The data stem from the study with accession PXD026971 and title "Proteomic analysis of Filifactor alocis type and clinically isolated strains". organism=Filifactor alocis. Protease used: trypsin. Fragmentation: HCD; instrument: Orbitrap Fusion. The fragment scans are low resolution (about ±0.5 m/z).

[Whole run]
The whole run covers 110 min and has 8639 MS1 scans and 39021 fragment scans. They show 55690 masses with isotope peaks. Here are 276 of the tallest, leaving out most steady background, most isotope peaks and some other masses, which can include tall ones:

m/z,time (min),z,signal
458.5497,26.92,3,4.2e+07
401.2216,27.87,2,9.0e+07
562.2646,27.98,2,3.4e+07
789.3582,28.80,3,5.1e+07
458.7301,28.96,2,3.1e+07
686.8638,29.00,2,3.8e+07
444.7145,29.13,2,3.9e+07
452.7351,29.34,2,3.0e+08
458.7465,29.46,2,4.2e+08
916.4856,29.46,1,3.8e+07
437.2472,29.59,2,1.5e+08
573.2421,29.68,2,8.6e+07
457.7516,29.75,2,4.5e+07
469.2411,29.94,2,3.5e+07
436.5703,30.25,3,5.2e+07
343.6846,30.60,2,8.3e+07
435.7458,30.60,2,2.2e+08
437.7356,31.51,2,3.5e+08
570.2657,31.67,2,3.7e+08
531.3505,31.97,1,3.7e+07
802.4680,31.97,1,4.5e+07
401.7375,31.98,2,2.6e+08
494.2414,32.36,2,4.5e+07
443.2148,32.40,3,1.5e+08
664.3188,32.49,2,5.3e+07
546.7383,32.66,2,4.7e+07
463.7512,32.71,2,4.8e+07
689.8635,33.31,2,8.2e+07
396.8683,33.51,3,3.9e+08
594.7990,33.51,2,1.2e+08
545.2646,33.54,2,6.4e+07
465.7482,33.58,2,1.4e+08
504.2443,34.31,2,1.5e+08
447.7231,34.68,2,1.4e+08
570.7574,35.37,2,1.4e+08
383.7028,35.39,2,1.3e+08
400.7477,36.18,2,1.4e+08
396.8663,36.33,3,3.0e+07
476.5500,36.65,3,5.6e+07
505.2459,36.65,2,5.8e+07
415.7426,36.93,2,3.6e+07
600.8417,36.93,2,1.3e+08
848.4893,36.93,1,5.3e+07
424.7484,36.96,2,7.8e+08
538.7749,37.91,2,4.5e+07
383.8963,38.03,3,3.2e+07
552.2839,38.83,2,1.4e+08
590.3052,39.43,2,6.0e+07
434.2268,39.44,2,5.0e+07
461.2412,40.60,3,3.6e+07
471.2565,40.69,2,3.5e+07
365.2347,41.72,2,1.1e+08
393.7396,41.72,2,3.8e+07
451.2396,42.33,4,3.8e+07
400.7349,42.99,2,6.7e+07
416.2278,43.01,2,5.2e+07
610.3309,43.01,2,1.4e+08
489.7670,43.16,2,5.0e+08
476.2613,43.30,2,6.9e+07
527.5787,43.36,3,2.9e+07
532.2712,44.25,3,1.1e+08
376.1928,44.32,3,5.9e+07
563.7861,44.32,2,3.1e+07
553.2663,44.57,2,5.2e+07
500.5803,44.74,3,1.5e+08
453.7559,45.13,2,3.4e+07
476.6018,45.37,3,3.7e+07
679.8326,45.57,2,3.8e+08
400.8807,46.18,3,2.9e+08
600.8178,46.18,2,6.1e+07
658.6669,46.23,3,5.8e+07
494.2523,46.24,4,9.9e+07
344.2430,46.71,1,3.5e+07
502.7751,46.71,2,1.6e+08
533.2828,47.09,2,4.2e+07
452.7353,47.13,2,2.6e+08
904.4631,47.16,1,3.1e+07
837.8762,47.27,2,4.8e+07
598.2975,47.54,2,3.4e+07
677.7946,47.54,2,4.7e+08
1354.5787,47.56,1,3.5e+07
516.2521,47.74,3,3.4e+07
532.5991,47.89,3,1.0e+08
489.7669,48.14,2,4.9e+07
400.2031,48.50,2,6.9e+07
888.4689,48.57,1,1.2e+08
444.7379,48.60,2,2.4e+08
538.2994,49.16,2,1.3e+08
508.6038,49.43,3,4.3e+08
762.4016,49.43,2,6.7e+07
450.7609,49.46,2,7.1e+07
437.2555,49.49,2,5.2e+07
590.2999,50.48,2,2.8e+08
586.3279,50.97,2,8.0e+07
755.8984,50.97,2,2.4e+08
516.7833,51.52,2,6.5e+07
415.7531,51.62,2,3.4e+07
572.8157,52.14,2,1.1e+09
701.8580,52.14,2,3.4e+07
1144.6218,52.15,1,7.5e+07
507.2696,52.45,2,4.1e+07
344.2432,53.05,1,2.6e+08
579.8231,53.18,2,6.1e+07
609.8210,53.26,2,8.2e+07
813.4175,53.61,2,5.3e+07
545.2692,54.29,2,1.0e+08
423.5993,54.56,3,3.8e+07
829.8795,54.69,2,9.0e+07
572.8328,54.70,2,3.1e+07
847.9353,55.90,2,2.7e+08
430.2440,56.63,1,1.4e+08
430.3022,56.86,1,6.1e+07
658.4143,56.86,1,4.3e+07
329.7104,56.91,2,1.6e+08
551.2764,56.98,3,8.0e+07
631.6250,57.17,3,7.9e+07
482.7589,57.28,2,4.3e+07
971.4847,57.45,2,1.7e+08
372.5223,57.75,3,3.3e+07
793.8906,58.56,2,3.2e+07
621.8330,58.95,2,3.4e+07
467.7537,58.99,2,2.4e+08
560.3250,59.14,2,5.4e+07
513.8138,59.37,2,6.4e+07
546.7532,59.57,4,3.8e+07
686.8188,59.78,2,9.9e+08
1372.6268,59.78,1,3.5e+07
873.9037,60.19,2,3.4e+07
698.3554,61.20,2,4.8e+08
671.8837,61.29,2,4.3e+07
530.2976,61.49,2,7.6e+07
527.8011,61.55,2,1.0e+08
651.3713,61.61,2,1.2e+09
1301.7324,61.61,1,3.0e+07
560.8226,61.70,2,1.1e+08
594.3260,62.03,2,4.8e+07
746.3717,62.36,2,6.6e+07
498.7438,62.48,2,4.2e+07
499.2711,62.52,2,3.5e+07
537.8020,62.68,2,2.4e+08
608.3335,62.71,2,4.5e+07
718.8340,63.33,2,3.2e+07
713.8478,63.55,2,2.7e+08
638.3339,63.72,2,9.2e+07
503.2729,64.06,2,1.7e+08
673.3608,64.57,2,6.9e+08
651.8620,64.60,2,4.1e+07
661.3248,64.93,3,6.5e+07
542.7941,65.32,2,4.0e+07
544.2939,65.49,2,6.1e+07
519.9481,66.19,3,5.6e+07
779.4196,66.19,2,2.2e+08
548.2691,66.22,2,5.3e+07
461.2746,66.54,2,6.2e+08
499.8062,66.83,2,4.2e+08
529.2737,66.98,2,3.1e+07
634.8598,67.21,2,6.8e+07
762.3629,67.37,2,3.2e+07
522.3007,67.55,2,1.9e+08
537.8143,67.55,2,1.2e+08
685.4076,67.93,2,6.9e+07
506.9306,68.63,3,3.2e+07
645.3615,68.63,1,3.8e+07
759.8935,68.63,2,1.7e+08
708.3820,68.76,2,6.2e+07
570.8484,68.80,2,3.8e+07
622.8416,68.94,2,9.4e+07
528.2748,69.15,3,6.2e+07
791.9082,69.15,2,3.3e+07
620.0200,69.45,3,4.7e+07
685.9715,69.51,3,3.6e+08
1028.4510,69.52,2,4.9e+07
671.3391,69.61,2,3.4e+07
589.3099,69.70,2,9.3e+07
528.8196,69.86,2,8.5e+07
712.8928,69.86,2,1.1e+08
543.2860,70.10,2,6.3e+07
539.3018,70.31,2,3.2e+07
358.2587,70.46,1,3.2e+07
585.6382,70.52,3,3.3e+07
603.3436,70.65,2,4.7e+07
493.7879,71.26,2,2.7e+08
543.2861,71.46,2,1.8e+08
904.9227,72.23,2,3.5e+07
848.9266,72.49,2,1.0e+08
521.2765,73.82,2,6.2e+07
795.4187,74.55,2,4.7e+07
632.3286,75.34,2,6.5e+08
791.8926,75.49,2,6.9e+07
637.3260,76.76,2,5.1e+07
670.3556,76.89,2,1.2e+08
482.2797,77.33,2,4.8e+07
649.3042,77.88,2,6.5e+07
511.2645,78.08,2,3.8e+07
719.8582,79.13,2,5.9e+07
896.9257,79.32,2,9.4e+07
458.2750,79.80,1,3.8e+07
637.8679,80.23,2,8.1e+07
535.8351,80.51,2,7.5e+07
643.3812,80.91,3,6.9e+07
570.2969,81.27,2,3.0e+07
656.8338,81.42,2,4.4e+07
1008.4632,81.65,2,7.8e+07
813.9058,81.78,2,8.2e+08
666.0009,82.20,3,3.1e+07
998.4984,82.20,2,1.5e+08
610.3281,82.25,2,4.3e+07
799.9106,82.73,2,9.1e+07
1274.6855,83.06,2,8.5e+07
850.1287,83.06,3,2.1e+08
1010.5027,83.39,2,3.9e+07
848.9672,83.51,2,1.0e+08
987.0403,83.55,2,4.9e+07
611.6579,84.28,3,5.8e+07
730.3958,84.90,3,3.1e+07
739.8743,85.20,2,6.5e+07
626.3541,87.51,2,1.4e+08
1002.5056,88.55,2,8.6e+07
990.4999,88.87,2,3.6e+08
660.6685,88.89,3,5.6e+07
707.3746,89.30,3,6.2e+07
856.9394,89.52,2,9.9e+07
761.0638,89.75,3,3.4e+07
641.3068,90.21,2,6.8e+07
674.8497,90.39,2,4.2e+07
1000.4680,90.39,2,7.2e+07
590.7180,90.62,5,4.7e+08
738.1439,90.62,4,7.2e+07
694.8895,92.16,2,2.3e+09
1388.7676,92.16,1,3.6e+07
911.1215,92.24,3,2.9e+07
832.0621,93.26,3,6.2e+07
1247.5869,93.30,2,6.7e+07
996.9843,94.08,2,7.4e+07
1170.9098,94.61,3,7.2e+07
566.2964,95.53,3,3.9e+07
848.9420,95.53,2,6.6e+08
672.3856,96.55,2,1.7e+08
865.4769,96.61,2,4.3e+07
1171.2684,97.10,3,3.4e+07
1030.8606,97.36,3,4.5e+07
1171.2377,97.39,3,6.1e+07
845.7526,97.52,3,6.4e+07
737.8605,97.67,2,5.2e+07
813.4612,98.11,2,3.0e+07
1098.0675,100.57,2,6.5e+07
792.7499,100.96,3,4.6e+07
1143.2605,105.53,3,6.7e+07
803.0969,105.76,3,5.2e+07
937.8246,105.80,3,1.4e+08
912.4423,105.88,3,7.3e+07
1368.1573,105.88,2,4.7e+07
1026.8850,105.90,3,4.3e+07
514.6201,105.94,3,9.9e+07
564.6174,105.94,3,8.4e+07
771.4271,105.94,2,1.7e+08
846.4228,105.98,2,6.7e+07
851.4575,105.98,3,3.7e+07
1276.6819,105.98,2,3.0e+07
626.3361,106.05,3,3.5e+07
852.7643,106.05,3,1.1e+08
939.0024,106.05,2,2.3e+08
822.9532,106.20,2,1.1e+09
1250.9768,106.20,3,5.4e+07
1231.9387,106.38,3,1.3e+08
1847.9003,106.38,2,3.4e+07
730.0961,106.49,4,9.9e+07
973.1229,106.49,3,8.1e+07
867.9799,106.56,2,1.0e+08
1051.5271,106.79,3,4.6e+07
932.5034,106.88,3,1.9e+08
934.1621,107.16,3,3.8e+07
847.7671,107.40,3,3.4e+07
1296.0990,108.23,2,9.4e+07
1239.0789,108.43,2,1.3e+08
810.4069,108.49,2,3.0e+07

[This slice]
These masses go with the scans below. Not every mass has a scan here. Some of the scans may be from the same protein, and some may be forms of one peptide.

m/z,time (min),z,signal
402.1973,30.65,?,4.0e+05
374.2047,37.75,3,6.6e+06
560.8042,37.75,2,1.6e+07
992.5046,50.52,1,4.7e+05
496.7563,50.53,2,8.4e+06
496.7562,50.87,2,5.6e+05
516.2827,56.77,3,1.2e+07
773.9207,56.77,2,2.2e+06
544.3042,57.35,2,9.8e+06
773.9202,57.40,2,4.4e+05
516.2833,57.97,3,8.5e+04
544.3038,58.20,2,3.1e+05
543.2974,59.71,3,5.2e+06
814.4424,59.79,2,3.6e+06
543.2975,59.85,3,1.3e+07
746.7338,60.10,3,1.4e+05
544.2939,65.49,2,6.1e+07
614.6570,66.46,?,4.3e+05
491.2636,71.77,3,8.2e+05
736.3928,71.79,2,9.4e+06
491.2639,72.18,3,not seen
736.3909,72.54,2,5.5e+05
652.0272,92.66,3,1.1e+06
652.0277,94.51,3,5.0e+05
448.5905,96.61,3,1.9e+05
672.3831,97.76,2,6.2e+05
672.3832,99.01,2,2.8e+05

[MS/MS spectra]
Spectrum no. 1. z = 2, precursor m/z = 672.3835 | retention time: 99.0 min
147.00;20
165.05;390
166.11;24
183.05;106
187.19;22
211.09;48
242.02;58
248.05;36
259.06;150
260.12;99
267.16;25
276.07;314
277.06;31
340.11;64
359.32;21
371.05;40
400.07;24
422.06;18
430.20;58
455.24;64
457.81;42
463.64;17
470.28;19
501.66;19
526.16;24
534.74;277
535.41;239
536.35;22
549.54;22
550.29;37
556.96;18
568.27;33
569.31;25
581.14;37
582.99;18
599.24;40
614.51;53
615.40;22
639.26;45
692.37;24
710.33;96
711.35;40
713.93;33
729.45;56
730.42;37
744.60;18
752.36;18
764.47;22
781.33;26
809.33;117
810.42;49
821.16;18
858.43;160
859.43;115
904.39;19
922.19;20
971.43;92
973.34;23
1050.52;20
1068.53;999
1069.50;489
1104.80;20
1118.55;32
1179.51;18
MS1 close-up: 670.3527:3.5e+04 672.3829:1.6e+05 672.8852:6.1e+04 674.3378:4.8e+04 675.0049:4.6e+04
Marked peaks: 1068.53 -> y10, 1069.50 -> y10+i, 276.07 -> b2, 534.74 -> y10(2+), 858.43 -> y8, 259.06 -> b2-17, 260.12 -> y2, 971.43 -> y9, 430.20 -> y4, 729.45 -> y7, 614.51 -> y6, 248.05 -> a2, 359.32 -> y3, 1050.52 -> y10-18, 147.00 -> y1
Matches: {"FQPLEDLAAVLK": "99%"}
From: Electron transfer flavoprotein FAD-binding domain protein (etfA, D6GPW9)

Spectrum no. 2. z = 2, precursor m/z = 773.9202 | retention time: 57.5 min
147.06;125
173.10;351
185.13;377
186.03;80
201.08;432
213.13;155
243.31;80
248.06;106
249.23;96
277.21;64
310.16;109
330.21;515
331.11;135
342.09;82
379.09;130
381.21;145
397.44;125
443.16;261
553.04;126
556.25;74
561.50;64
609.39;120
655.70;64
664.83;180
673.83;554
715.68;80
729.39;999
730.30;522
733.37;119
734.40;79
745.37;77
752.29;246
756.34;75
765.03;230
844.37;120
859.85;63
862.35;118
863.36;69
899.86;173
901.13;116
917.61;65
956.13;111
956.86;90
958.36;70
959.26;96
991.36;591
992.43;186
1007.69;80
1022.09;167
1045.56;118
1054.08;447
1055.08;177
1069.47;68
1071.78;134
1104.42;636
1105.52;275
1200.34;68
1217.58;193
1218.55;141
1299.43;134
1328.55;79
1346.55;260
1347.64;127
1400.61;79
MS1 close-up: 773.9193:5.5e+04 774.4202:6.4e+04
Marked peaks: 1104.42 -> y9, 991.36 -> y8, 673.83 -> y11(2+), 330.21 -> b3, 201.08 -> b2, 173.10 -> a2, 1105.52 -> y9+i, 443.16 -> b4, 1346.55 -> y11, 765.03 -> prec-18(2+), 1217.58 -> y10, 992.43 -> y8+i, 1218.55 -> y10+i, 1299.43 -> b11, 1347.64 -> y11+i, 553.04 -> y9(2+), 147.06 -> y1, 609.39 -> y10(2+), 844.37 -> y7-18, 733.37 -> y6, 862.35 -> y7, 248.06 -> y2, 1328.55 -> y11-18, 1400.61 -> b12, 556.25 -> b5, 863.36 -> y7+i, 1069.47 -> b9
Matches: {"TVEIIEEVRETTK": "99%"}
From: Electron transfer flavoprotein FAD-binding domain protein (etfA, D6GPW9)

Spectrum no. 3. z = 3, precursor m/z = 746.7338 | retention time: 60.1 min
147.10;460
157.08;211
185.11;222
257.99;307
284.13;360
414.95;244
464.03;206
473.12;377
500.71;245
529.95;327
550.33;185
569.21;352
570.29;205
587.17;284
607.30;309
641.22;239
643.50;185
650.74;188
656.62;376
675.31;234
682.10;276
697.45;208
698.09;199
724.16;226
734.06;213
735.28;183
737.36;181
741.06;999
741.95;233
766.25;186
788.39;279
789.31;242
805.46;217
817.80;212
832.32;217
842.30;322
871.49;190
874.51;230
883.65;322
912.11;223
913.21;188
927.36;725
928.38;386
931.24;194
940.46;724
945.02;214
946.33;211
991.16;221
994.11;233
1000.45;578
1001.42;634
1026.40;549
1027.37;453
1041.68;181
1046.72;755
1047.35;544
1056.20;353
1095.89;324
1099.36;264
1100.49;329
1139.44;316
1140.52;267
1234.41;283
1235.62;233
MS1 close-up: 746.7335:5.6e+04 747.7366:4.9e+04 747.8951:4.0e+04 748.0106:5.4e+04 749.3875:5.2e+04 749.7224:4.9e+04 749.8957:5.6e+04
Marked peaks: 1046.72 -> b21(2+), 927.36 -> b8, 940.46 -> b19(2+), 1000.45 -> y11, 1026.40 -> b9, 147.10 -> y1, 1027.37 -> b9+i, 928.38 -> b8+i, 473.12 -> y5, 656.62 -> y14(2+), 842.30 -> y9, 883.65 -> b17(2+), 1139.44 -> b10, 607.30 -> y13(2+), 1140.52 -> b10+i, 1099.36 -> y12, 500.71 -> y11(2+), 874.51 -> b17-18(2+), 912.11 -> b18(2+), 805.46 -> b15(2+), 550.33 -> y12(2+), 1041.68 -> y21(2+)
Matches: {"RVNIEEADVLVSAGRGVGGPDK": "99%"}
From: Electron transfer flavoprotein FAD-binding domain protein (etfA, D6GPW9)

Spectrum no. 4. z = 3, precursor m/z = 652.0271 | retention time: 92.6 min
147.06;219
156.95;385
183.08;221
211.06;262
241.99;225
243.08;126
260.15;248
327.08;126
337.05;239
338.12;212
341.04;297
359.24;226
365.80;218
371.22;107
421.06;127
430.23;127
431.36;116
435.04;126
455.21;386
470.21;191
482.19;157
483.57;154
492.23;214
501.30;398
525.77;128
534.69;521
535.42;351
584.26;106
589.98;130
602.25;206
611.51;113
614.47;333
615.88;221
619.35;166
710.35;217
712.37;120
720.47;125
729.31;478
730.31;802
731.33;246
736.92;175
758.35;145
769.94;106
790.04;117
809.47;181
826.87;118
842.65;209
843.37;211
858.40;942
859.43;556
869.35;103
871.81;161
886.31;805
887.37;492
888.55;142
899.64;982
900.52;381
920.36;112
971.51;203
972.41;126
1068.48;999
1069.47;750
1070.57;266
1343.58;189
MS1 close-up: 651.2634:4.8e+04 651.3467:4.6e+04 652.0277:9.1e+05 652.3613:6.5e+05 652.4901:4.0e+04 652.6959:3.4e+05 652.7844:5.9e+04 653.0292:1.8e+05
Relative to scan 1, the neutral mass is about 610.31 Da heavier. The peaks in common include scan 1's y3, y4, y6, y7, y8, y9, y10 and y10(2+). Moved by the same mass: that scan's b2 to 886.31 (b9 here).
Marked peaks: 1068.48 -> y10, 899.64 -> y17(2+), 858.40 -> y8, 886.31 -> b9, 1069.47 -> y10+i, 859.43 -> y8+i, 534.69 -> y10(2+), 887.37 -> b9+i, 729.31 -> y7, 501.30 -> y5, 156.95 -> b2, 614.47 -> y6, 260.15 -> y2, 359.24 -> y3, 147.06 -> y1, 492.23 -> b10(2+), 842.65 -> y15(2+), 971.51 -> y9, 1343.58 -> y12, 736.92 -> y13(2+), 758.35 -> b8, 589.98 -> y11-18(2+), 430.23 -> y4, 972.41 -> y9+i, 712.37 -> y7-17
Matches: {"GVGGPDKFQPLEDLAAVLK": "99%"}
From: Electron transfer flavoprotein FAD-binding domain protein (etfA, D6GPW9)

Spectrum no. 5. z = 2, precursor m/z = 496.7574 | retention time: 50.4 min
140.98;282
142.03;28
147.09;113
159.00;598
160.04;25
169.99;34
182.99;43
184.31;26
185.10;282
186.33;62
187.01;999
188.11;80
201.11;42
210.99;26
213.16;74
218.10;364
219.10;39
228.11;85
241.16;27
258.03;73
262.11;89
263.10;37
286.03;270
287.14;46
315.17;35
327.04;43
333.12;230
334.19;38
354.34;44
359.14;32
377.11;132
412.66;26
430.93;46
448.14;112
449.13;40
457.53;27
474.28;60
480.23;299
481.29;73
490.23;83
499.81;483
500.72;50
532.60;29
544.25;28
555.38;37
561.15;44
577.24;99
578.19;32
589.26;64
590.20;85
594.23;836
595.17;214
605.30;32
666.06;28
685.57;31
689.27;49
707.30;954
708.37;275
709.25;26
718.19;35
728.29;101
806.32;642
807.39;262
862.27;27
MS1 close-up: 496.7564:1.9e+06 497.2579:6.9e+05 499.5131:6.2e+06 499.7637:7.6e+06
Marked peaks: 187.01 -> b2, 707.30 -> y6, 594.23 -> y5, 806.32 -> y7, 159.00 -> a2, 218.10 -> y2, 480.23 -> y4, 708.37 -> y6+i, 286.03 -> b3, 807.39 -> y7+i, 333.12 -> y3, 595.17 -> y5+i, 147.09 -> y1, 577.24 -> y5-17, 258.03 -> a3, 481.29 -> y4+i, 689.27 -> y6-18, 201.11 -> y2-17, 315.17 -> y3-18, 578.19 -> y5-17+i
Matches: {"GEVINFDAK": "99%"}
From: Electron transfer flavoprotein FAD-binding domain protein (etfA, D6GPW9)

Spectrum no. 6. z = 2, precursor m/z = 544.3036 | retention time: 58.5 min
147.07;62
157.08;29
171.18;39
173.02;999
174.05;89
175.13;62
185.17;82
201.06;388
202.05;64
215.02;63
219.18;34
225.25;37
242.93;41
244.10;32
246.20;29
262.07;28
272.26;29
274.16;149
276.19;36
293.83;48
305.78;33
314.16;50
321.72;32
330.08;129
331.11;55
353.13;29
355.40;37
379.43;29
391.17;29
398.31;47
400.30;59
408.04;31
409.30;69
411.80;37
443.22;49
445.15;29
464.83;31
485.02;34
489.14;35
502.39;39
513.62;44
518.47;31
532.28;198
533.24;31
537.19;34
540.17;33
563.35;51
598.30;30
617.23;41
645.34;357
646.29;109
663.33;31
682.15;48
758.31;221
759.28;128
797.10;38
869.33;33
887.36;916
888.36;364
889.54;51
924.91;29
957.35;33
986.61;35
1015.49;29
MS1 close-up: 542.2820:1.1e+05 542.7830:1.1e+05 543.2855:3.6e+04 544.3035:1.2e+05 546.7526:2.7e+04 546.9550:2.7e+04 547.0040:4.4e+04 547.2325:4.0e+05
Compared with scan 2, this peptide measures about 459.23 Da lighter. The peaks in common include scan 2's b2, b3 and b4. Moved by the same mass: that scan's y6 to 274.16 (y2 here), y8 to 532.28 (y4 here), y9 to 645.34 (y5 here), y10 to 758.31 (y6 here), y11 to 887.36 (y7 here).
Marked peaks: 173.02 -> a2, 887.36 -> y7, 201.06 -> b2, 888.36 -> y7+i, 645.34 -> y5, 758.31 -> y6, 532.28 -> y4, 274.16 -> y2, 330.08 -> b3, 759.28 -> y6+i, 646.29 -> y5+i, 175.13 -> y1, 443.22 -> b4, 986.61 -> y8, 533.24 -> y4+i, 157.08 -> y1-18
Matches: {"TVEIIEEVR": "99%"}
From: Electron transfer flavoprotein FAD-binding domain protein (etfA, D6GPW9)

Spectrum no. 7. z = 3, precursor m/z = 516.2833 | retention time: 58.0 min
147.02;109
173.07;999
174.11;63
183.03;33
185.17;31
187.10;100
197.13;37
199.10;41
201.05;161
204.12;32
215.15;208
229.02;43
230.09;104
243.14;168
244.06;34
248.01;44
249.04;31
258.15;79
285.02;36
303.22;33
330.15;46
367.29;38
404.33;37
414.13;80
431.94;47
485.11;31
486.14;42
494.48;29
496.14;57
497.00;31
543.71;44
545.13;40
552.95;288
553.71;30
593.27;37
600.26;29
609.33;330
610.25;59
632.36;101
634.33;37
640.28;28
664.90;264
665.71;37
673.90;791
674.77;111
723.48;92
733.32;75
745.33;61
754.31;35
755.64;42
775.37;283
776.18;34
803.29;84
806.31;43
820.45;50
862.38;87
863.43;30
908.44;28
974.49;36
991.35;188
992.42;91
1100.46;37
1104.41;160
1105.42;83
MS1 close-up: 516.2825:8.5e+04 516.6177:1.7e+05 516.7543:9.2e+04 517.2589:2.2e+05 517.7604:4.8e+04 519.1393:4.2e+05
The same neutral mass as scan 2, at another charge and at about the same time. The peaks in common include scan 2's y2, y6, y7, y8, y9, y9(2+), y10(2+) and y11(2+).
Marked peaks: 173.07 -> a2, 673.90 -> y11(2+), 609.33 -> y10(2+), 552.95 -> y9(2+), 664.90 -> y11-18(2+), 991.35 -> y8, 201.05 -> b2, 1104.41 -> y9, 147.02 -> y1, 230.09 -> y2-18, 723.48 -> y12(2+), 992.42 -> y8+i, 862.38 -> y7, 1105.42 -> y9+i, 733.32 -> y6, 496.14 -> y8(2+), 330.15 -> b3, 248.01 -> y2, 367.29 -> y6(2+), 634.33 -> y5, 183.03 -> b2-18, 863.43 -> y7+i
Matches: {"TVEIIEEVRETTK": "99%"}
From: Electron transfer flavoprotein FAD-binding domain protein (etfA, D6GPW9)

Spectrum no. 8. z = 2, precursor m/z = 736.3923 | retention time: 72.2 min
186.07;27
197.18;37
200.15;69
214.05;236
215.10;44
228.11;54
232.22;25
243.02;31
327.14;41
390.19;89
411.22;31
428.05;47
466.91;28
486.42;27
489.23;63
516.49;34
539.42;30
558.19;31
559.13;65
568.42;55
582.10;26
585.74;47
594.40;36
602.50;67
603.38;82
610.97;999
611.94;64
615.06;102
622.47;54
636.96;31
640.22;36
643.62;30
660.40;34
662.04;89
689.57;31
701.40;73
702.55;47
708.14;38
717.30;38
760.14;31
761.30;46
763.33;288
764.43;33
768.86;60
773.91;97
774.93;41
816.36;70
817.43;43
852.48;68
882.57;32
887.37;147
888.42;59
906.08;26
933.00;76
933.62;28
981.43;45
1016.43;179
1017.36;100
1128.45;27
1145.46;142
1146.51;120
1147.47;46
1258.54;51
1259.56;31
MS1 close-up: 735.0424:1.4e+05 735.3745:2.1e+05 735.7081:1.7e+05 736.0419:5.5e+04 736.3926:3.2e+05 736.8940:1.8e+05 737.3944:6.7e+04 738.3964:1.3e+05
Marked peaks: 214.05 -> b2, 1016.43 -> y10, 887.37 -> y9, 1145.46 -> y11, 1146.51 -> y11+i, 1017.36 -> y10+i, 390.19 -> y4, 701.40 -> y7, 816.36 -> y8, 489.23 -> y5, 888.42 -> y9+i, 1258.54 -> y12, 817.43 -> y8+i, 327.14 -> b3, 197.18 -> b2-17, 1259.56 -> y12+i, 1128.45 -> y11-17, 186.07 -> a2, 232.22 -> y2
Matches: {"VNIEEADVLVSAGR": "99%"}
From: Electron transfer flavoprotein FAD-binding domain protein (etfA, D6GPW9)

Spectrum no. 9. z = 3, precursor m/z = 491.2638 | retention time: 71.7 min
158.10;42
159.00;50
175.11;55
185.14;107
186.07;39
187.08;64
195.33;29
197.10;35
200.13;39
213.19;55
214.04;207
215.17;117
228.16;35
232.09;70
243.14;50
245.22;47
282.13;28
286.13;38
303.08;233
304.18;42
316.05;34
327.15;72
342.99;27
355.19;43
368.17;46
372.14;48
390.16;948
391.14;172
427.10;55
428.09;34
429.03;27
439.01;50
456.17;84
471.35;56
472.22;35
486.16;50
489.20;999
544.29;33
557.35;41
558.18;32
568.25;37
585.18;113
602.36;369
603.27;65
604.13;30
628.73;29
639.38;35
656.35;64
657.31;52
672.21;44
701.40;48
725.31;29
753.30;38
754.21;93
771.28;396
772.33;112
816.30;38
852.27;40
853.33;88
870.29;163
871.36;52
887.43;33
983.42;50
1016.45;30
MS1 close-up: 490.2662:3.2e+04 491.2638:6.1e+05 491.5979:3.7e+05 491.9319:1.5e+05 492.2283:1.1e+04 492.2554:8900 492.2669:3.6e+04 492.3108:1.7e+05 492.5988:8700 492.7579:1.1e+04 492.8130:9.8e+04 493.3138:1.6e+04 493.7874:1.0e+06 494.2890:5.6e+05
Same neutral mass as scan 8, in a different charge state and at about the same time. Shared peaks include scan 8's b3, y2, y4, y5, y7, y8, y9 and y10.
Marked peaks: 489.20 -> y5, 390.16 -> y4, 771.28 -> b7, 602.36 -> y6, 303.08 -> y3, 214.04 -> b2, 391.14 -> y4+i, 870.29 -> b8, 585.18 -> b5, 772.33 -> b7+i, 754.21 -> b7-17, 853.33 -> b8-17, 456.17 -> b4, 327.15 -> b3, 232.09 -> y2, 603.27 -> y6+i, 656.35 -> b6, 175.11 -> y1, 871.36 -> b8+i, 983.42 -> b9, 372.14 -> y4-18, 701.40 -> y7, 753.30 -> b7-18, 286.13 -> y3-17, 816.30 -> y8, 887.43 -> y9, 1016.45 -> y10
Matches: {"VNIEEADVLVSAGR": "99%"}
From: Electron transfer flavoprotein FAD-binding domain protein (etfA, D6GPW9)

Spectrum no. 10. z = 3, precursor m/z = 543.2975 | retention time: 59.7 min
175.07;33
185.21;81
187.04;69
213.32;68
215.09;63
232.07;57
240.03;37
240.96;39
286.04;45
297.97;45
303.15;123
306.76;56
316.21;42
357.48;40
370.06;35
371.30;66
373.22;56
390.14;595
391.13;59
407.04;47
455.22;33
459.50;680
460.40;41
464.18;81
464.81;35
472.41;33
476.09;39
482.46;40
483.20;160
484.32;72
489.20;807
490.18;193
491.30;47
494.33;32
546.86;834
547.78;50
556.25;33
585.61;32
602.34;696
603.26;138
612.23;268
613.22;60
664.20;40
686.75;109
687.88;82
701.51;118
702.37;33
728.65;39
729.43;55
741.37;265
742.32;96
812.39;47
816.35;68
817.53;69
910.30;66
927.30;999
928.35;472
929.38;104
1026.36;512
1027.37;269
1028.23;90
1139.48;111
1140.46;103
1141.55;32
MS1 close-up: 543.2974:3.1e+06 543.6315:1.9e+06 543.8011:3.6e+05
Against scan 8, the neutral mass is about 156.10 Da heavier. Recurring here: that scan's y2, y4, y5, y7 and y8. Shifted by that mass: that scan's b2 to 370.06 (b3 here), b3 to 483.20 (b4 here).
Marked peaks: 927.30 -> b8, 489.20 -> y5, 602.34 -> y6, 390.14 -> y4, 1026.36 -> b9, 928.35 -> b8+i, 1027.37 -> b9+i, 612.23 -> b5, 741.37 -> b6, 490.18 -> y5+i, 483.20 -> b4, 603.26 -> y6+i, 303.15 -> y3, 701.51 -> y7, 1139.48 -> b10, 686.75 -> y13(2+), 742.32 -> b6+i, 464.18 -> b8(2+), 816.35 -> y8, 371.30 -> b6(2+), 215.09 -> y2-17, 613.22 -> b5+i, 391.13 -> y4+i, 232.07 -> y2, 306.76 -> b5(2+), 812.39 -> b7, 286.04 -> y3-17, 370.06 -> b3, 175.07 -> y1, 702.37 -> y7+i
Matches: {"RVNIEEADVLVSAGR": "99%"}
From: Electron transfer flavoprotein FAD-binding domain protein (etfA, D6GPW9)

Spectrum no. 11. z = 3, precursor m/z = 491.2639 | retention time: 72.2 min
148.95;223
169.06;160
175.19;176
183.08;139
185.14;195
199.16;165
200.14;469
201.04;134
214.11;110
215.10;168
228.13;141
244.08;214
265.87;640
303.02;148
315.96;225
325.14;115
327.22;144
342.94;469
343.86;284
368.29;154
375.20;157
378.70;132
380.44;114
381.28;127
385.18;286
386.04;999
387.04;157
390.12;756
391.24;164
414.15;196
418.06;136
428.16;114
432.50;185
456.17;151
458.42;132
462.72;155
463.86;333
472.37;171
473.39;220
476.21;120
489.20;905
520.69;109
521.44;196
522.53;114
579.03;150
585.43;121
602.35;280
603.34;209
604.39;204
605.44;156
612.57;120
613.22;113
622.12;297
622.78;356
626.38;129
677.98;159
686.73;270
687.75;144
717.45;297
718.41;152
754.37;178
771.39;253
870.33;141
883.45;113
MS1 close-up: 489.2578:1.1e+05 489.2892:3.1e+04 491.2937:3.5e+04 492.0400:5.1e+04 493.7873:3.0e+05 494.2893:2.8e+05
Same neutral mass as scan 8, at another charge and at about the same time. The peaks in common include that scan's b2, b3, y4 and y5.
Marked peaks: 386.04 -> b7(2+), 489.20 -> y5, 390.12 -> y4, 602.35 -> y6, 686.73 -> y13(2+), 771.39 -> b7, 175.19 -> y1, 215.10 -> y2-17, 391.24 -> y4+i, 456.17 -> b4, 303.02 -> y3, 327.22 -> b3, 870.33 -> b8, 214.11 -> b2
Matches: {"VNIEEADVLVSAGR": "99%"}
From: Electron transfer flavoprotein FAD-binding domain protein (etfA, D6GPW9)

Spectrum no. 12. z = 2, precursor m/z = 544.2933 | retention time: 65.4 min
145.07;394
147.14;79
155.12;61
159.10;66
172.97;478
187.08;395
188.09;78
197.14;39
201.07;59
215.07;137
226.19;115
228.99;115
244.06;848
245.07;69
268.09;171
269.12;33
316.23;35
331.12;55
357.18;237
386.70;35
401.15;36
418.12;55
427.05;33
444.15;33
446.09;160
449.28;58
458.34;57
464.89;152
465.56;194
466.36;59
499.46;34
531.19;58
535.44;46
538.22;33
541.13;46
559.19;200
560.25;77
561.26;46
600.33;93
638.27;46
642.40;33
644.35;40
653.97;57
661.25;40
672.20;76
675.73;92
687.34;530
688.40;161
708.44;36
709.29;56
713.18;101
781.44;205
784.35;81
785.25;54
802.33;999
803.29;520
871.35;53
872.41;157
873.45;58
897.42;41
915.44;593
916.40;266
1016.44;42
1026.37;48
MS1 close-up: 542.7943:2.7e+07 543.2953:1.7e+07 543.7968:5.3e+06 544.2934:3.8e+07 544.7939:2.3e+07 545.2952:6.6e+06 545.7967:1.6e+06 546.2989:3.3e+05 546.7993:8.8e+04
Marked peaks: 802.33 -> y7, 244.06 -> y2, 915.44 -> y8, 687.34 -> y6, 803.29 -> y7+i, 172.97 -> b2, 145.07 -> a2, 916.40 -> y8+i, 357.18 -> y3, 268.09 -> b3-18, 688.40 -> y6+i, 226.19 -> y2-18, 713.18 -> b7-18, 600.33 -> y5, 784.35 -> y7-18, 147.14 -> y1, 159.10 -> imm. W, 155.12 -> b2-18, 458.34 -> y8(2+), 1016.44 -> y9, 897.42 -> y8-18, 401.15 -> b4
Matches: {"ATIDSGWLPK": "99%"}
From: Electron transfer flavoprotein FAD-binding domain protein (etfA, D6GPW9)

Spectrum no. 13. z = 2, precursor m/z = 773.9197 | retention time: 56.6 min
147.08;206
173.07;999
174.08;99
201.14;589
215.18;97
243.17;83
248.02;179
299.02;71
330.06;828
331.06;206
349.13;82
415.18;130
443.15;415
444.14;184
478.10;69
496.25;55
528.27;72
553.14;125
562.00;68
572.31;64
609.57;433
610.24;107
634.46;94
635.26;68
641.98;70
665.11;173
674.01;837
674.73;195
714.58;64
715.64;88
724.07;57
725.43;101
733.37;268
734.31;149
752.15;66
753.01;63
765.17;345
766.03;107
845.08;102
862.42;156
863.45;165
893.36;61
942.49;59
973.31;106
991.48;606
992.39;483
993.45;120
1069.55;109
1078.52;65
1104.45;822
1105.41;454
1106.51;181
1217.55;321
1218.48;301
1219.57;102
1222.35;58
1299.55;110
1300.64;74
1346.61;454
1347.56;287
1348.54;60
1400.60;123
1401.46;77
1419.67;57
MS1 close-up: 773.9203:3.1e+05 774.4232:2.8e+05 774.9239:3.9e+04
Same precursor as scan 2. Shared peaks include that scan's y7, y8, y9, y9(2+), y10, y10(2+), y11 and y11(2+).
Marked peaks: 173.07 -> a2, 674.01 -> y11(2+), 330.06 -> b3, 1104.45 -> y9, 991.48 -> y8, 201.14 -> b2, 992.39 -> y8+i, 1105.41 -> y9+i, 1346.61 -> y11, 609.57 -> y10(2+), 443.15 -> b4, 765.17 -> prec-18(2+), 1217.55 -> y10, 1218.48 -> y10+i, 1347.56 -> y11+i, 733.37 -> y6, 147.08 -> y1, 248.02 -> y2, 862.42 -> y7, 734.31 -> y6+i, 415.18 -> a4, 553.14 -> y9(2+), 1400.60 -> b12, 1299.55 -> b11, 1069.55 -> b9, 973.31 -> y8-18, 634.46 -> y5, 349.13 -> y3, 1401.46 -> b12+i, 1300.64 -> b11+i, 528.27 -> a5, 478.10 -> y4, 496.25 -> y8(2+)
Matches: {"TVEIIEEVRETTK": "99%"}
From: Electron transfer flavoprotein FAD-binding domain protein (etfA, D6GPW9)

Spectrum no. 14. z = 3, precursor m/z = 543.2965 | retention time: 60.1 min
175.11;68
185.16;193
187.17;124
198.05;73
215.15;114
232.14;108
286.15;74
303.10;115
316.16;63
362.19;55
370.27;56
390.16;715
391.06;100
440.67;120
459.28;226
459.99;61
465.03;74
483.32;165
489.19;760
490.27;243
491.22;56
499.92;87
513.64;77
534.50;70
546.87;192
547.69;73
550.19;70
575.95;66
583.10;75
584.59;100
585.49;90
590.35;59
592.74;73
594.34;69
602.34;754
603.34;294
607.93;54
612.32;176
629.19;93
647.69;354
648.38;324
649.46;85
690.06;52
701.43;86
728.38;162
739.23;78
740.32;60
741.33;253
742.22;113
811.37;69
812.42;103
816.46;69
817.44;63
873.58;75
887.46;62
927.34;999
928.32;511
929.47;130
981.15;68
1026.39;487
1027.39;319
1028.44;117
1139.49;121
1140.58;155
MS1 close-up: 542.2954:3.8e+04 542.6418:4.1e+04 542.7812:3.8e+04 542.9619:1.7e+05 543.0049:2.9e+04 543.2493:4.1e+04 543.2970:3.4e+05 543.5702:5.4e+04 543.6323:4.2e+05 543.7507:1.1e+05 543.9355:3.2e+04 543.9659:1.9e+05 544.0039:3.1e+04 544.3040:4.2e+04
Same precursor as scan 10 and at about the same time. The peaks in common include that scan's y1, y2, y3, y4, y5, y6, y7 and y8.
Marked peaks: 927.34 -> b8, 489.19 -> y5, 602.34 -> y6, 390.16 -> y4, 928.32 -> b8+i, 1026.39 -> b9, 1027.39 -> b9+i, 603.34 -> y6+i, 741.33 -> b6, 490.27 -> y5+i, 612.32 -> b5, 483.32 -> b4, 1139.49 -> b10, 303.10 -> y3, 215.15 -> y2-17, 742.22 -> b6+i, 232.14 -> y2, 812.42 -> b7, 391.06 -> y4+i, 499.92 -> y10-18(2+), 701.43 -> y7, 513.64 -> b9(2+), 286.15 -> y3-17, 816.46 -> y8, 594.34 -> b5-18, 175.11 -> y1, 887.46 -> y9, 370.27 -> b3
Matches: {"RVNIEEADVLVSAGR": "99%"}
From: Electron transfer flavoprotein FAD-binding domain protein (etfA, D6GPW9)

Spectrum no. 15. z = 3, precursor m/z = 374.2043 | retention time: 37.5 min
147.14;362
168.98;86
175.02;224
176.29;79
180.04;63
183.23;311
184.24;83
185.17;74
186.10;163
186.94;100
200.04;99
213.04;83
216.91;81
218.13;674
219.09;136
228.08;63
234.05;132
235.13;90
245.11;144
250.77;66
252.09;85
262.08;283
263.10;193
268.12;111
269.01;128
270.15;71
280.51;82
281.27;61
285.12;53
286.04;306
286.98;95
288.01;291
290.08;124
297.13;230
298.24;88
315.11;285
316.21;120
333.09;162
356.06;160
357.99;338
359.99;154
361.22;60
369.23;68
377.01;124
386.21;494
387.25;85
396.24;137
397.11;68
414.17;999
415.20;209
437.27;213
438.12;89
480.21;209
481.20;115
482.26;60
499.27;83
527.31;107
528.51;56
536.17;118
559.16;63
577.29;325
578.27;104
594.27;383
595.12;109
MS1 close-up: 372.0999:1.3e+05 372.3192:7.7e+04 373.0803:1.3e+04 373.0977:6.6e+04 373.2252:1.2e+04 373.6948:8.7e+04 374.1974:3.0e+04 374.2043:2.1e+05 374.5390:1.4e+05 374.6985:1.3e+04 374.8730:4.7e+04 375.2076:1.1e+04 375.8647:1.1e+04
Against scan 5, this peptide measures about 128.09 Da heavier. Shared peaks include scan 5's y1, y2, y3, y4 and y5. Moved by the same mass: scan 5's b2 to 315.11 (b3 here), b3 to 414.17 (b4 here).
Marked peaks: 414.17 -> b4, 218.13 -> y2, 594.27 -> y5, 147.14 -> y1, 315.11 -> b3, 297.13 -> b3-18, 415.20 -> b4+i, 480.21 -> y4, 186.10 -> b2, 333.09 -> y3, 396.24 -> b4-18, 595.12 -> y5+i, 527.31 -> b5
Matches: {"KGEVINFDAK": "99%"}
From: Electron transfer flavoprotein FAD-binding domain protein (etfA, D6GPW9)

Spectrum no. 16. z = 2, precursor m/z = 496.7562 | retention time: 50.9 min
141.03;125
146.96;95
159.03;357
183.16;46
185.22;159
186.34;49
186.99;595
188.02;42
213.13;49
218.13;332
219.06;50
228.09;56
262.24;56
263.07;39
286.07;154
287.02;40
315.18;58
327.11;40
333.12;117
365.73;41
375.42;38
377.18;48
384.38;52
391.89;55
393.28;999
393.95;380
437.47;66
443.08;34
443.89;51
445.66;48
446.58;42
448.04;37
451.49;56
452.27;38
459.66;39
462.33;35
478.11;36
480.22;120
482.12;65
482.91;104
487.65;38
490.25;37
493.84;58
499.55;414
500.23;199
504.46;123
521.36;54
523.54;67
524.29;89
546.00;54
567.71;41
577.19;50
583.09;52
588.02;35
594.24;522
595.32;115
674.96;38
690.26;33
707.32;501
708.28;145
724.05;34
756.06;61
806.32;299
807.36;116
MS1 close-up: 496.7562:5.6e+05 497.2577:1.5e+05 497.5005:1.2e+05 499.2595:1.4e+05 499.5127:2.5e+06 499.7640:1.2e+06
The same precursor as scan 5 and at about the same time. Recurring here: that scan's b3, y1, y2, y3, y4, y5, y6 and y7.
Marked peaks: 186.99 -> b2, 594.24 -> y5, 707.32 -> y6, 159.03 -> a2, 218.13 -> y2, 806.32 -> y7, 286.07 -> b3, 708.28 -> y6+i, 480.22 -> y4, 333.12 -> y3, 807.36 -> y7+i, 595.32 -> y5+i, 146.96 -> y1, 315.18 -> y3-18, 577.19 -> y5-17, 690.26 -> y6-17
Matches: {"GEVINFDAK": "99%"}
From: Electron transfer flavoprotein FAD-binding domain protein (etfA, D6GPW9)

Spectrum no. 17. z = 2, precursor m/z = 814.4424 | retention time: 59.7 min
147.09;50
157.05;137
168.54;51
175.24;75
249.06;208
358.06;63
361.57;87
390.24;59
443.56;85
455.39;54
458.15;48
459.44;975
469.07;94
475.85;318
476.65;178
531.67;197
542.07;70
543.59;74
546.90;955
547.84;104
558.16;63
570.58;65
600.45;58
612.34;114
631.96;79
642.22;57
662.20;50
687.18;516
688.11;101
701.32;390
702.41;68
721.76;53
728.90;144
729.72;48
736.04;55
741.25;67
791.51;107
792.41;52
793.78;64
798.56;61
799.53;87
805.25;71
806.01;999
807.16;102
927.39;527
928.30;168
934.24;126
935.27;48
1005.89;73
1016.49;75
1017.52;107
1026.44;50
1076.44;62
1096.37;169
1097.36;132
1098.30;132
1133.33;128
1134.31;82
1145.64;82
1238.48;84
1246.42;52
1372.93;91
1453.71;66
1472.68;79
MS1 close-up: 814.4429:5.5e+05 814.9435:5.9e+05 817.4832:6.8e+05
Same neutral mass as scan 10, in a different charge state and at about the same time. Recurring here: scan 10's b5, b6, b8, b9, y1, y4, y7 and y13(2+).
Marked peaks: 927.39 -> b8, 687.18 -> y13(2+), 701.32 -> y7, 928.30 -> b8+i, 157.05 -> y1-18, 612.34 -> b5, 1372.93 -> y13, 799.53 -> y8-17, 1238.48 -> b11, 1145.64 -> y11, 175.24 -> y1, 1016.49 -> y10, 702.41 -> y7+i, 741.25 -> b6, 798.56 -> y8-18, 390.24 -> y4, 1026.44 -> b9
Matches: {"RVNIEEADVLVSAGR": "99%"}
From: Electron transfer flavoprotein FAD-binding domain protein (etfA, D6GPW9)

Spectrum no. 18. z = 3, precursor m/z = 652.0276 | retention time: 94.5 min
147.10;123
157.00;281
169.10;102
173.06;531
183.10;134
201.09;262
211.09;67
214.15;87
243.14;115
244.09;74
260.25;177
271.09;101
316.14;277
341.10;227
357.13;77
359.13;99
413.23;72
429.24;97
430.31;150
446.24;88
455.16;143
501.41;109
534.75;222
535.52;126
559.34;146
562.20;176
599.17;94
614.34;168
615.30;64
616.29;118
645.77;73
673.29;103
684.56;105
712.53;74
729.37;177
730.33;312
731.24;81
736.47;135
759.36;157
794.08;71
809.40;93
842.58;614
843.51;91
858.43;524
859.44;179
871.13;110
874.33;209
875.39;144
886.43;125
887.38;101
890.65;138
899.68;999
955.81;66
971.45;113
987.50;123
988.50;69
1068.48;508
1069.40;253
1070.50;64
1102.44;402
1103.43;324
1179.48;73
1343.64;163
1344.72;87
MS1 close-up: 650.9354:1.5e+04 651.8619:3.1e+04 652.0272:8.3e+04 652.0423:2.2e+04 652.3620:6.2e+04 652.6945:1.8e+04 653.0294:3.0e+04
The same precursor as scan 4, but 2 min later. Recurring here: scan 4's y8, y9, y10, y10(2+), y12, y13(2+), y15(2+) and y17(2+).
Marked peaks: 899.68 -> y17(2+), 842.58 -> y15(2+), 858.43 -> y8, 1068.48 -> y10, 730.33 -> a8, 157.00 -> b2, 1069.40 -> y10+i, 341.10 -> y3-18, 534.75 -> y10(2+), 859.44 -> y8+i, 260.25 -> y2, 729.37 -> y7, 562.20 -> y15(3+), 614.34 -> y6, 1343.64 -> y12, 430.31 -> y4, 455.16 -> a6, 736.47 -> y13(2+), 886.43 -> b9, 147.10 -> y1, 971.45 -> y9, 871.13 -> y16(2+), 501.41 -> y5, 271.09 -> b4, 359.13 -> y3, 1344.72 -> y12+i, 214.15 -> b3, 413.23 -> y4-17, 794.08 -> y14(2+), 615.30 -> y6+i
Matches: {"GVGGPDKFQPLEDLAAVLK": "99%"}
From: Electron transfer flavoprotein FAD-binding domain protein (etfA, D6GPW9)

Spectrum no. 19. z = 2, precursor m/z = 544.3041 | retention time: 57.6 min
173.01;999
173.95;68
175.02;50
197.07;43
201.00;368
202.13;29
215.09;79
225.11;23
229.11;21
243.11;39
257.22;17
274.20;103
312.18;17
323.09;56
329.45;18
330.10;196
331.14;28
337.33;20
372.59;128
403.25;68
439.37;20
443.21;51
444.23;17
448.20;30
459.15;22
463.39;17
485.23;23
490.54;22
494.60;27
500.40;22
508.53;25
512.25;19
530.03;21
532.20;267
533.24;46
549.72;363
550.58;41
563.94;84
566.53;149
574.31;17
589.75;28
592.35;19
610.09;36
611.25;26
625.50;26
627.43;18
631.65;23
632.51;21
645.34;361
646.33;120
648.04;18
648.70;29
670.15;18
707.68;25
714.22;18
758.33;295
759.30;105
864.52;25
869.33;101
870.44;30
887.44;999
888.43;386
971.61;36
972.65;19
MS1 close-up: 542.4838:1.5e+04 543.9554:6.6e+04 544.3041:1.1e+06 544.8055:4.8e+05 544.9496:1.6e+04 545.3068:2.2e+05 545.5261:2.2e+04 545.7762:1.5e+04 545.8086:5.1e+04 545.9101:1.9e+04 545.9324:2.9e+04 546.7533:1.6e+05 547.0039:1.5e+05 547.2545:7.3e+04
Same precursor as scan 6. Recurring here: that scan's b3, b4, y1, y2, y4, y5, y6 and y7.
Marked peaks: 173.01 -> a2, 887.44 -> y7, 888.43 -> y7+i, 201.00 -> b2, 645.34 -> y5, 758.33 -> y6, 532.20 -> y4, 330.10 -> b3, 646.33 -> y5+i, 759.30 -> y6+i, 274.20 -> y2, 869.33 -> y7-18, 403.25 -> y3, 323.09 -> y5(2+), 443.21 -> b4, 175.02 -> y1, 533.24 -> y4+i, 444.23 -> b4+i
Matches: {"TVEIIEEVR": "99%"}
From: Electron transfer flavoprotein FAD-binding domain protein (etfA, D6GPW9)

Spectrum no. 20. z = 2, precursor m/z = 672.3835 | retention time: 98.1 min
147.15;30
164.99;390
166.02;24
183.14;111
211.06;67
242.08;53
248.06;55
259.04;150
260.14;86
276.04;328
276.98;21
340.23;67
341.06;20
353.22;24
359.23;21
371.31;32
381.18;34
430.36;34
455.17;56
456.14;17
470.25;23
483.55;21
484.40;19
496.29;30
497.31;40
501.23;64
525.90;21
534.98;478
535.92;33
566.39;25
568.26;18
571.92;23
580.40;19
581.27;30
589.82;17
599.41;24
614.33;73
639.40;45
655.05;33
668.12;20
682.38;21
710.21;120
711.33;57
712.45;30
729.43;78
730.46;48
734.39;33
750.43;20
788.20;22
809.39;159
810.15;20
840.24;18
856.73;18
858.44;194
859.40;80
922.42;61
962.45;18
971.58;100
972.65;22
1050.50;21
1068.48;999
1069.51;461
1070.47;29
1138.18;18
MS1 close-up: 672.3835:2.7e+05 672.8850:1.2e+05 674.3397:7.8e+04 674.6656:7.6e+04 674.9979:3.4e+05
The same precursor as scan 1. Shared peaks include scan 1's y3, y4, y6, y7, y8, y9, y10 and y10(2+).
Marked peaks: 1068.48 -> y10, 534.98 -> y10(2+), 1069.51 -> y10+i, 276.04 -> b2, 858.44 -> y8, 259.04 -> b2-17, 971.58 -> y9, 260.14 -> y2, 859.40 -> y8+i, 729.43 -> y7, 614.33 -> y6, 501.23 -> y5, 248.06 -> a2, 730.46 -> y7+i, 430.36 -> y4, 147.15 -> y1, 972.65 -> y9+i, 1050.50 -> y10-18, 359.23 -> y3
Matches: {"FQPLEDLAAVLK": "99%"}
From: Electron transfer flavoprotein FAD-binding domain protein (etfA, D6GPW9)

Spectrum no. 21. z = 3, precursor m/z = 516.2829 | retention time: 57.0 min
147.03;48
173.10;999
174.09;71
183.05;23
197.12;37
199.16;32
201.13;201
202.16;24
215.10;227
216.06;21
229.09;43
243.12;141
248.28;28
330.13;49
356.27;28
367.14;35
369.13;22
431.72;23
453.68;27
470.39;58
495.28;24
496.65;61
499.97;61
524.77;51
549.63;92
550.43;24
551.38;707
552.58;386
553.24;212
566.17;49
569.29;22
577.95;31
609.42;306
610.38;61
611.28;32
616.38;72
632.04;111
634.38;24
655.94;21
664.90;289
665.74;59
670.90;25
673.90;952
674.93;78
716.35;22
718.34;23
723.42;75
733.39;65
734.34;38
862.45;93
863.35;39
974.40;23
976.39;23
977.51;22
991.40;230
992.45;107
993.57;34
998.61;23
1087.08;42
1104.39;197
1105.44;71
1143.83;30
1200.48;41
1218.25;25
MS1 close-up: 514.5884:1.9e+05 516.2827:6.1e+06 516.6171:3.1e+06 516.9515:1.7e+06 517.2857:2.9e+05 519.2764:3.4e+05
Same neutral mass as scan 2, at another charge. The peaks in common include scan 2's y2, y6, y7, y8, y9, y9(2+), y10(2+) and y11(2+).
Marked peaks: 173.10 -> a2, 673.90 -> y11(2+), 609.42 -> y10(2+), 664.90 -> y11-18(2+), 991.40 -> y8, 553.24 -> y9(2+), 201.13 -> b2, 1104.39 -> y9, 992.45 -> y8+i, 862.45 -> y7, 723.42 -> y12(2+), 616.38 -> y5-18, 1105.44 -> y9+i, 733.39 -> y6, 330.13 -> b3, 147.03 -> y1, 863.35 -> y7+i, 734.34 -> y6+i, 367.14 -> y6(2+), 248.28 -> y2, 634.38 -> y5, 183.05 -> b2-18, 431.72 -> y7(2+), 716.35 -> y6-17
Matches: {"TVEIIEEVRETTK": "99%"}
From: Electron transfer flavoprotein FAD-binding domain protein (etfA, D6GPW9)

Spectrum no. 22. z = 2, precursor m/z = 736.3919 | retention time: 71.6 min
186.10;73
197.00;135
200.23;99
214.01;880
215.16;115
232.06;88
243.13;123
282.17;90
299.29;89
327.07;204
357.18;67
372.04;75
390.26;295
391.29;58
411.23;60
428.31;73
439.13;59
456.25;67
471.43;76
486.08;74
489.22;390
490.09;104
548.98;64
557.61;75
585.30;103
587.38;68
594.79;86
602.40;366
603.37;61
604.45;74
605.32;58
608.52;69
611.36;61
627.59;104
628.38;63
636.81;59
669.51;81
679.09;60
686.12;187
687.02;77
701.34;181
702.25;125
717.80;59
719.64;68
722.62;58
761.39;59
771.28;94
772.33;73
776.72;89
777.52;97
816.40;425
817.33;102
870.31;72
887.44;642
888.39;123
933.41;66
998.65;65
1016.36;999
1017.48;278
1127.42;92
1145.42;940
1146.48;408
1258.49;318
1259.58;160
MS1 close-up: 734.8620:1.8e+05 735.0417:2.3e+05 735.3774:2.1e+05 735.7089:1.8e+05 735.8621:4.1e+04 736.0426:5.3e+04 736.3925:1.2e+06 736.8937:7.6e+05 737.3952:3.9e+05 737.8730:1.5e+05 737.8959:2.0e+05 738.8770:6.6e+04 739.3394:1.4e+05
Same neutral mass as scan 9, at another charge and at about the same time. The peaks in common include scan 9's y2, y4, y5, y6, y7, y8, y9 and y10.
Marked peaks: 1016.36 -> y10, 1145.42 -> y11, 214.01 -> b2, 887.44 -> y9, 816.40 -> y8, 1146.48 -> y11+i, 489.22 -> y5, 602.40 -> y6, 1258.49 -> y12, 390.26 -> y4, 1017.48 -> y10+i, 327.07 -> b3, 701.34 -> y7, 1259.58 -> y12+i, 197.00 -> b2-17, 888.39 -> y9+i, 490.09 -> y5+i, 585.30 -> b5, 817.33 -> y8+i, 771.28 -> b7, 1127.42 -> y11-18, 299.29 -> a3, 232.06 -> y2, 372.04 -> y4-18, 428.31 -> a4, 186.10 -> a2, 456.25 -> b4, 998.65 -> y10-18, 603.37 -> y6+i, 439.13 -> b4-17, 391.29 -> y4+i
Matches: {"VNIEEADVLVSAGR": "99%"}
From: Electron transfer flavoprotein FAD-binding domain protein (etfA, D6GPW9)

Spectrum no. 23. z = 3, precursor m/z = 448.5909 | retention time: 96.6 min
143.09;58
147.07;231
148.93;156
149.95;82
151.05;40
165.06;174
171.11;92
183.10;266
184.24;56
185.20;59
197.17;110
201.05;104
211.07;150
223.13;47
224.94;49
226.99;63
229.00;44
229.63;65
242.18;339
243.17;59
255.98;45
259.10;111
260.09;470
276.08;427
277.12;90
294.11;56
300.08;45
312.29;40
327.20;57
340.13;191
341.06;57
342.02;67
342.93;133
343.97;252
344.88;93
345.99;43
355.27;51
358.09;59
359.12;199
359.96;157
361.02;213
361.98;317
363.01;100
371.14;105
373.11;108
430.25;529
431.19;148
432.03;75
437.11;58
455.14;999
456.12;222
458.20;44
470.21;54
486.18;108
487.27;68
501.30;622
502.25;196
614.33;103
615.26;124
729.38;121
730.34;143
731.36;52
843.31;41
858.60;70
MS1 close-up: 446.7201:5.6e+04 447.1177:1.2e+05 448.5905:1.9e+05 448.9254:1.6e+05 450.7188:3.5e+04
Same neutral mass as scan 1, in a different charge state, but 2 min earlier. Recurring here: that scan's b2, y1, y2, y3, y4, y6 and y7.
Marked peaks: 501.30 -> y5, 430.25 -> y4, 260.09 -> y2, 276.08 -> b2, 242.18 -> y2-18, 147.07 -> y1, 359.12 -> y3, 502.25 -> y5+i, 431.19 -> y4+i, 730.34 -> b6, 615.26 -> b5, 729.38 -> y7, 259.10 -> b2-17, 373.11 -> b3, 486.18 -> b4, 614.33 -> y6, 731.36 -> b6+i, 843.31 -> b7
Matches: {"FQPLEDLAAVLK": "99%"}
From: Electron transfer flavoprotein FAD-binding domain protein (etfA, D6GPW9)

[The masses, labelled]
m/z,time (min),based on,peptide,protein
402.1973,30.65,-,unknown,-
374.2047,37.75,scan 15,KGEVINFDAK,etfA
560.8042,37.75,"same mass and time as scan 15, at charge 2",KGEVINFDAK,etfA
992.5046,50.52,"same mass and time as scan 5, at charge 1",GEVINFDAK,etfA
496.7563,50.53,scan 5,GEVINFDAK,etfA
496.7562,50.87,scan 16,GEVINFDAK,etfA
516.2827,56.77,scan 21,TVEIIEEVRETTK,etfA
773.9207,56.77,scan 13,TVEIIEEVRETTK,etfA
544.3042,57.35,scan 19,TVEIIEEVR,etfA
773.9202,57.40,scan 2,TVEIIEEVRETTK,etfA
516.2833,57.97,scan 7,TVEIIEEVRETTK,etfA
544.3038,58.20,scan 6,TVEIIEEVR,etfA
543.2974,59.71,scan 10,RVNIEEADVLVSAGR,etfA
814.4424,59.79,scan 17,RVNIEEADVLVSAGR,etfA
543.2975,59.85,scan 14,RVNIEEADVLVSAGR,etfA
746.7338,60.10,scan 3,RVNIEEADVLVSAGRGVGGPDK,etfA
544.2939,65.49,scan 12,ATIDSGWLPK,etfA
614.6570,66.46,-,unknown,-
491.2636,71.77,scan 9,VNIEEADVLVSAGR,etfA
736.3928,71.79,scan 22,VNIEEADVLVSAGR,etfA
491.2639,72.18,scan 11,VNIEEADVLVSAGR,etfA
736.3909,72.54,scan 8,VNIEEADVLVSAGR,etfA
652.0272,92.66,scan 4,GVGGPDKFQPLEDLAAVLK,etfA
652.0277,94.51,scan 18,GVGGPDKFQPLEDLAAVLK,etfA
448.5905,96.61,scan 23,FQPLEDLAAVLK,etfA
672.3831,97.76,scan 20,FQPLEDLAAVLK,etfA
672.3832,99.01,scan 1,FQPLEDLAAVLK,etfA

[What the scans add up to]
- Scans 1, 2, 3, 4, 5, 6, 7, 8, 9, 10, 11, 12, 13, 14, 15, 16, 17, 18, 19, 20, 21, 22 and 23: 10 peptides of Electron transfer flavoprotein FAD-binding domain protein (etfA, D6GPW9). These scans cover residues 169-178, 185-231 and 239-248 of its 329 residues.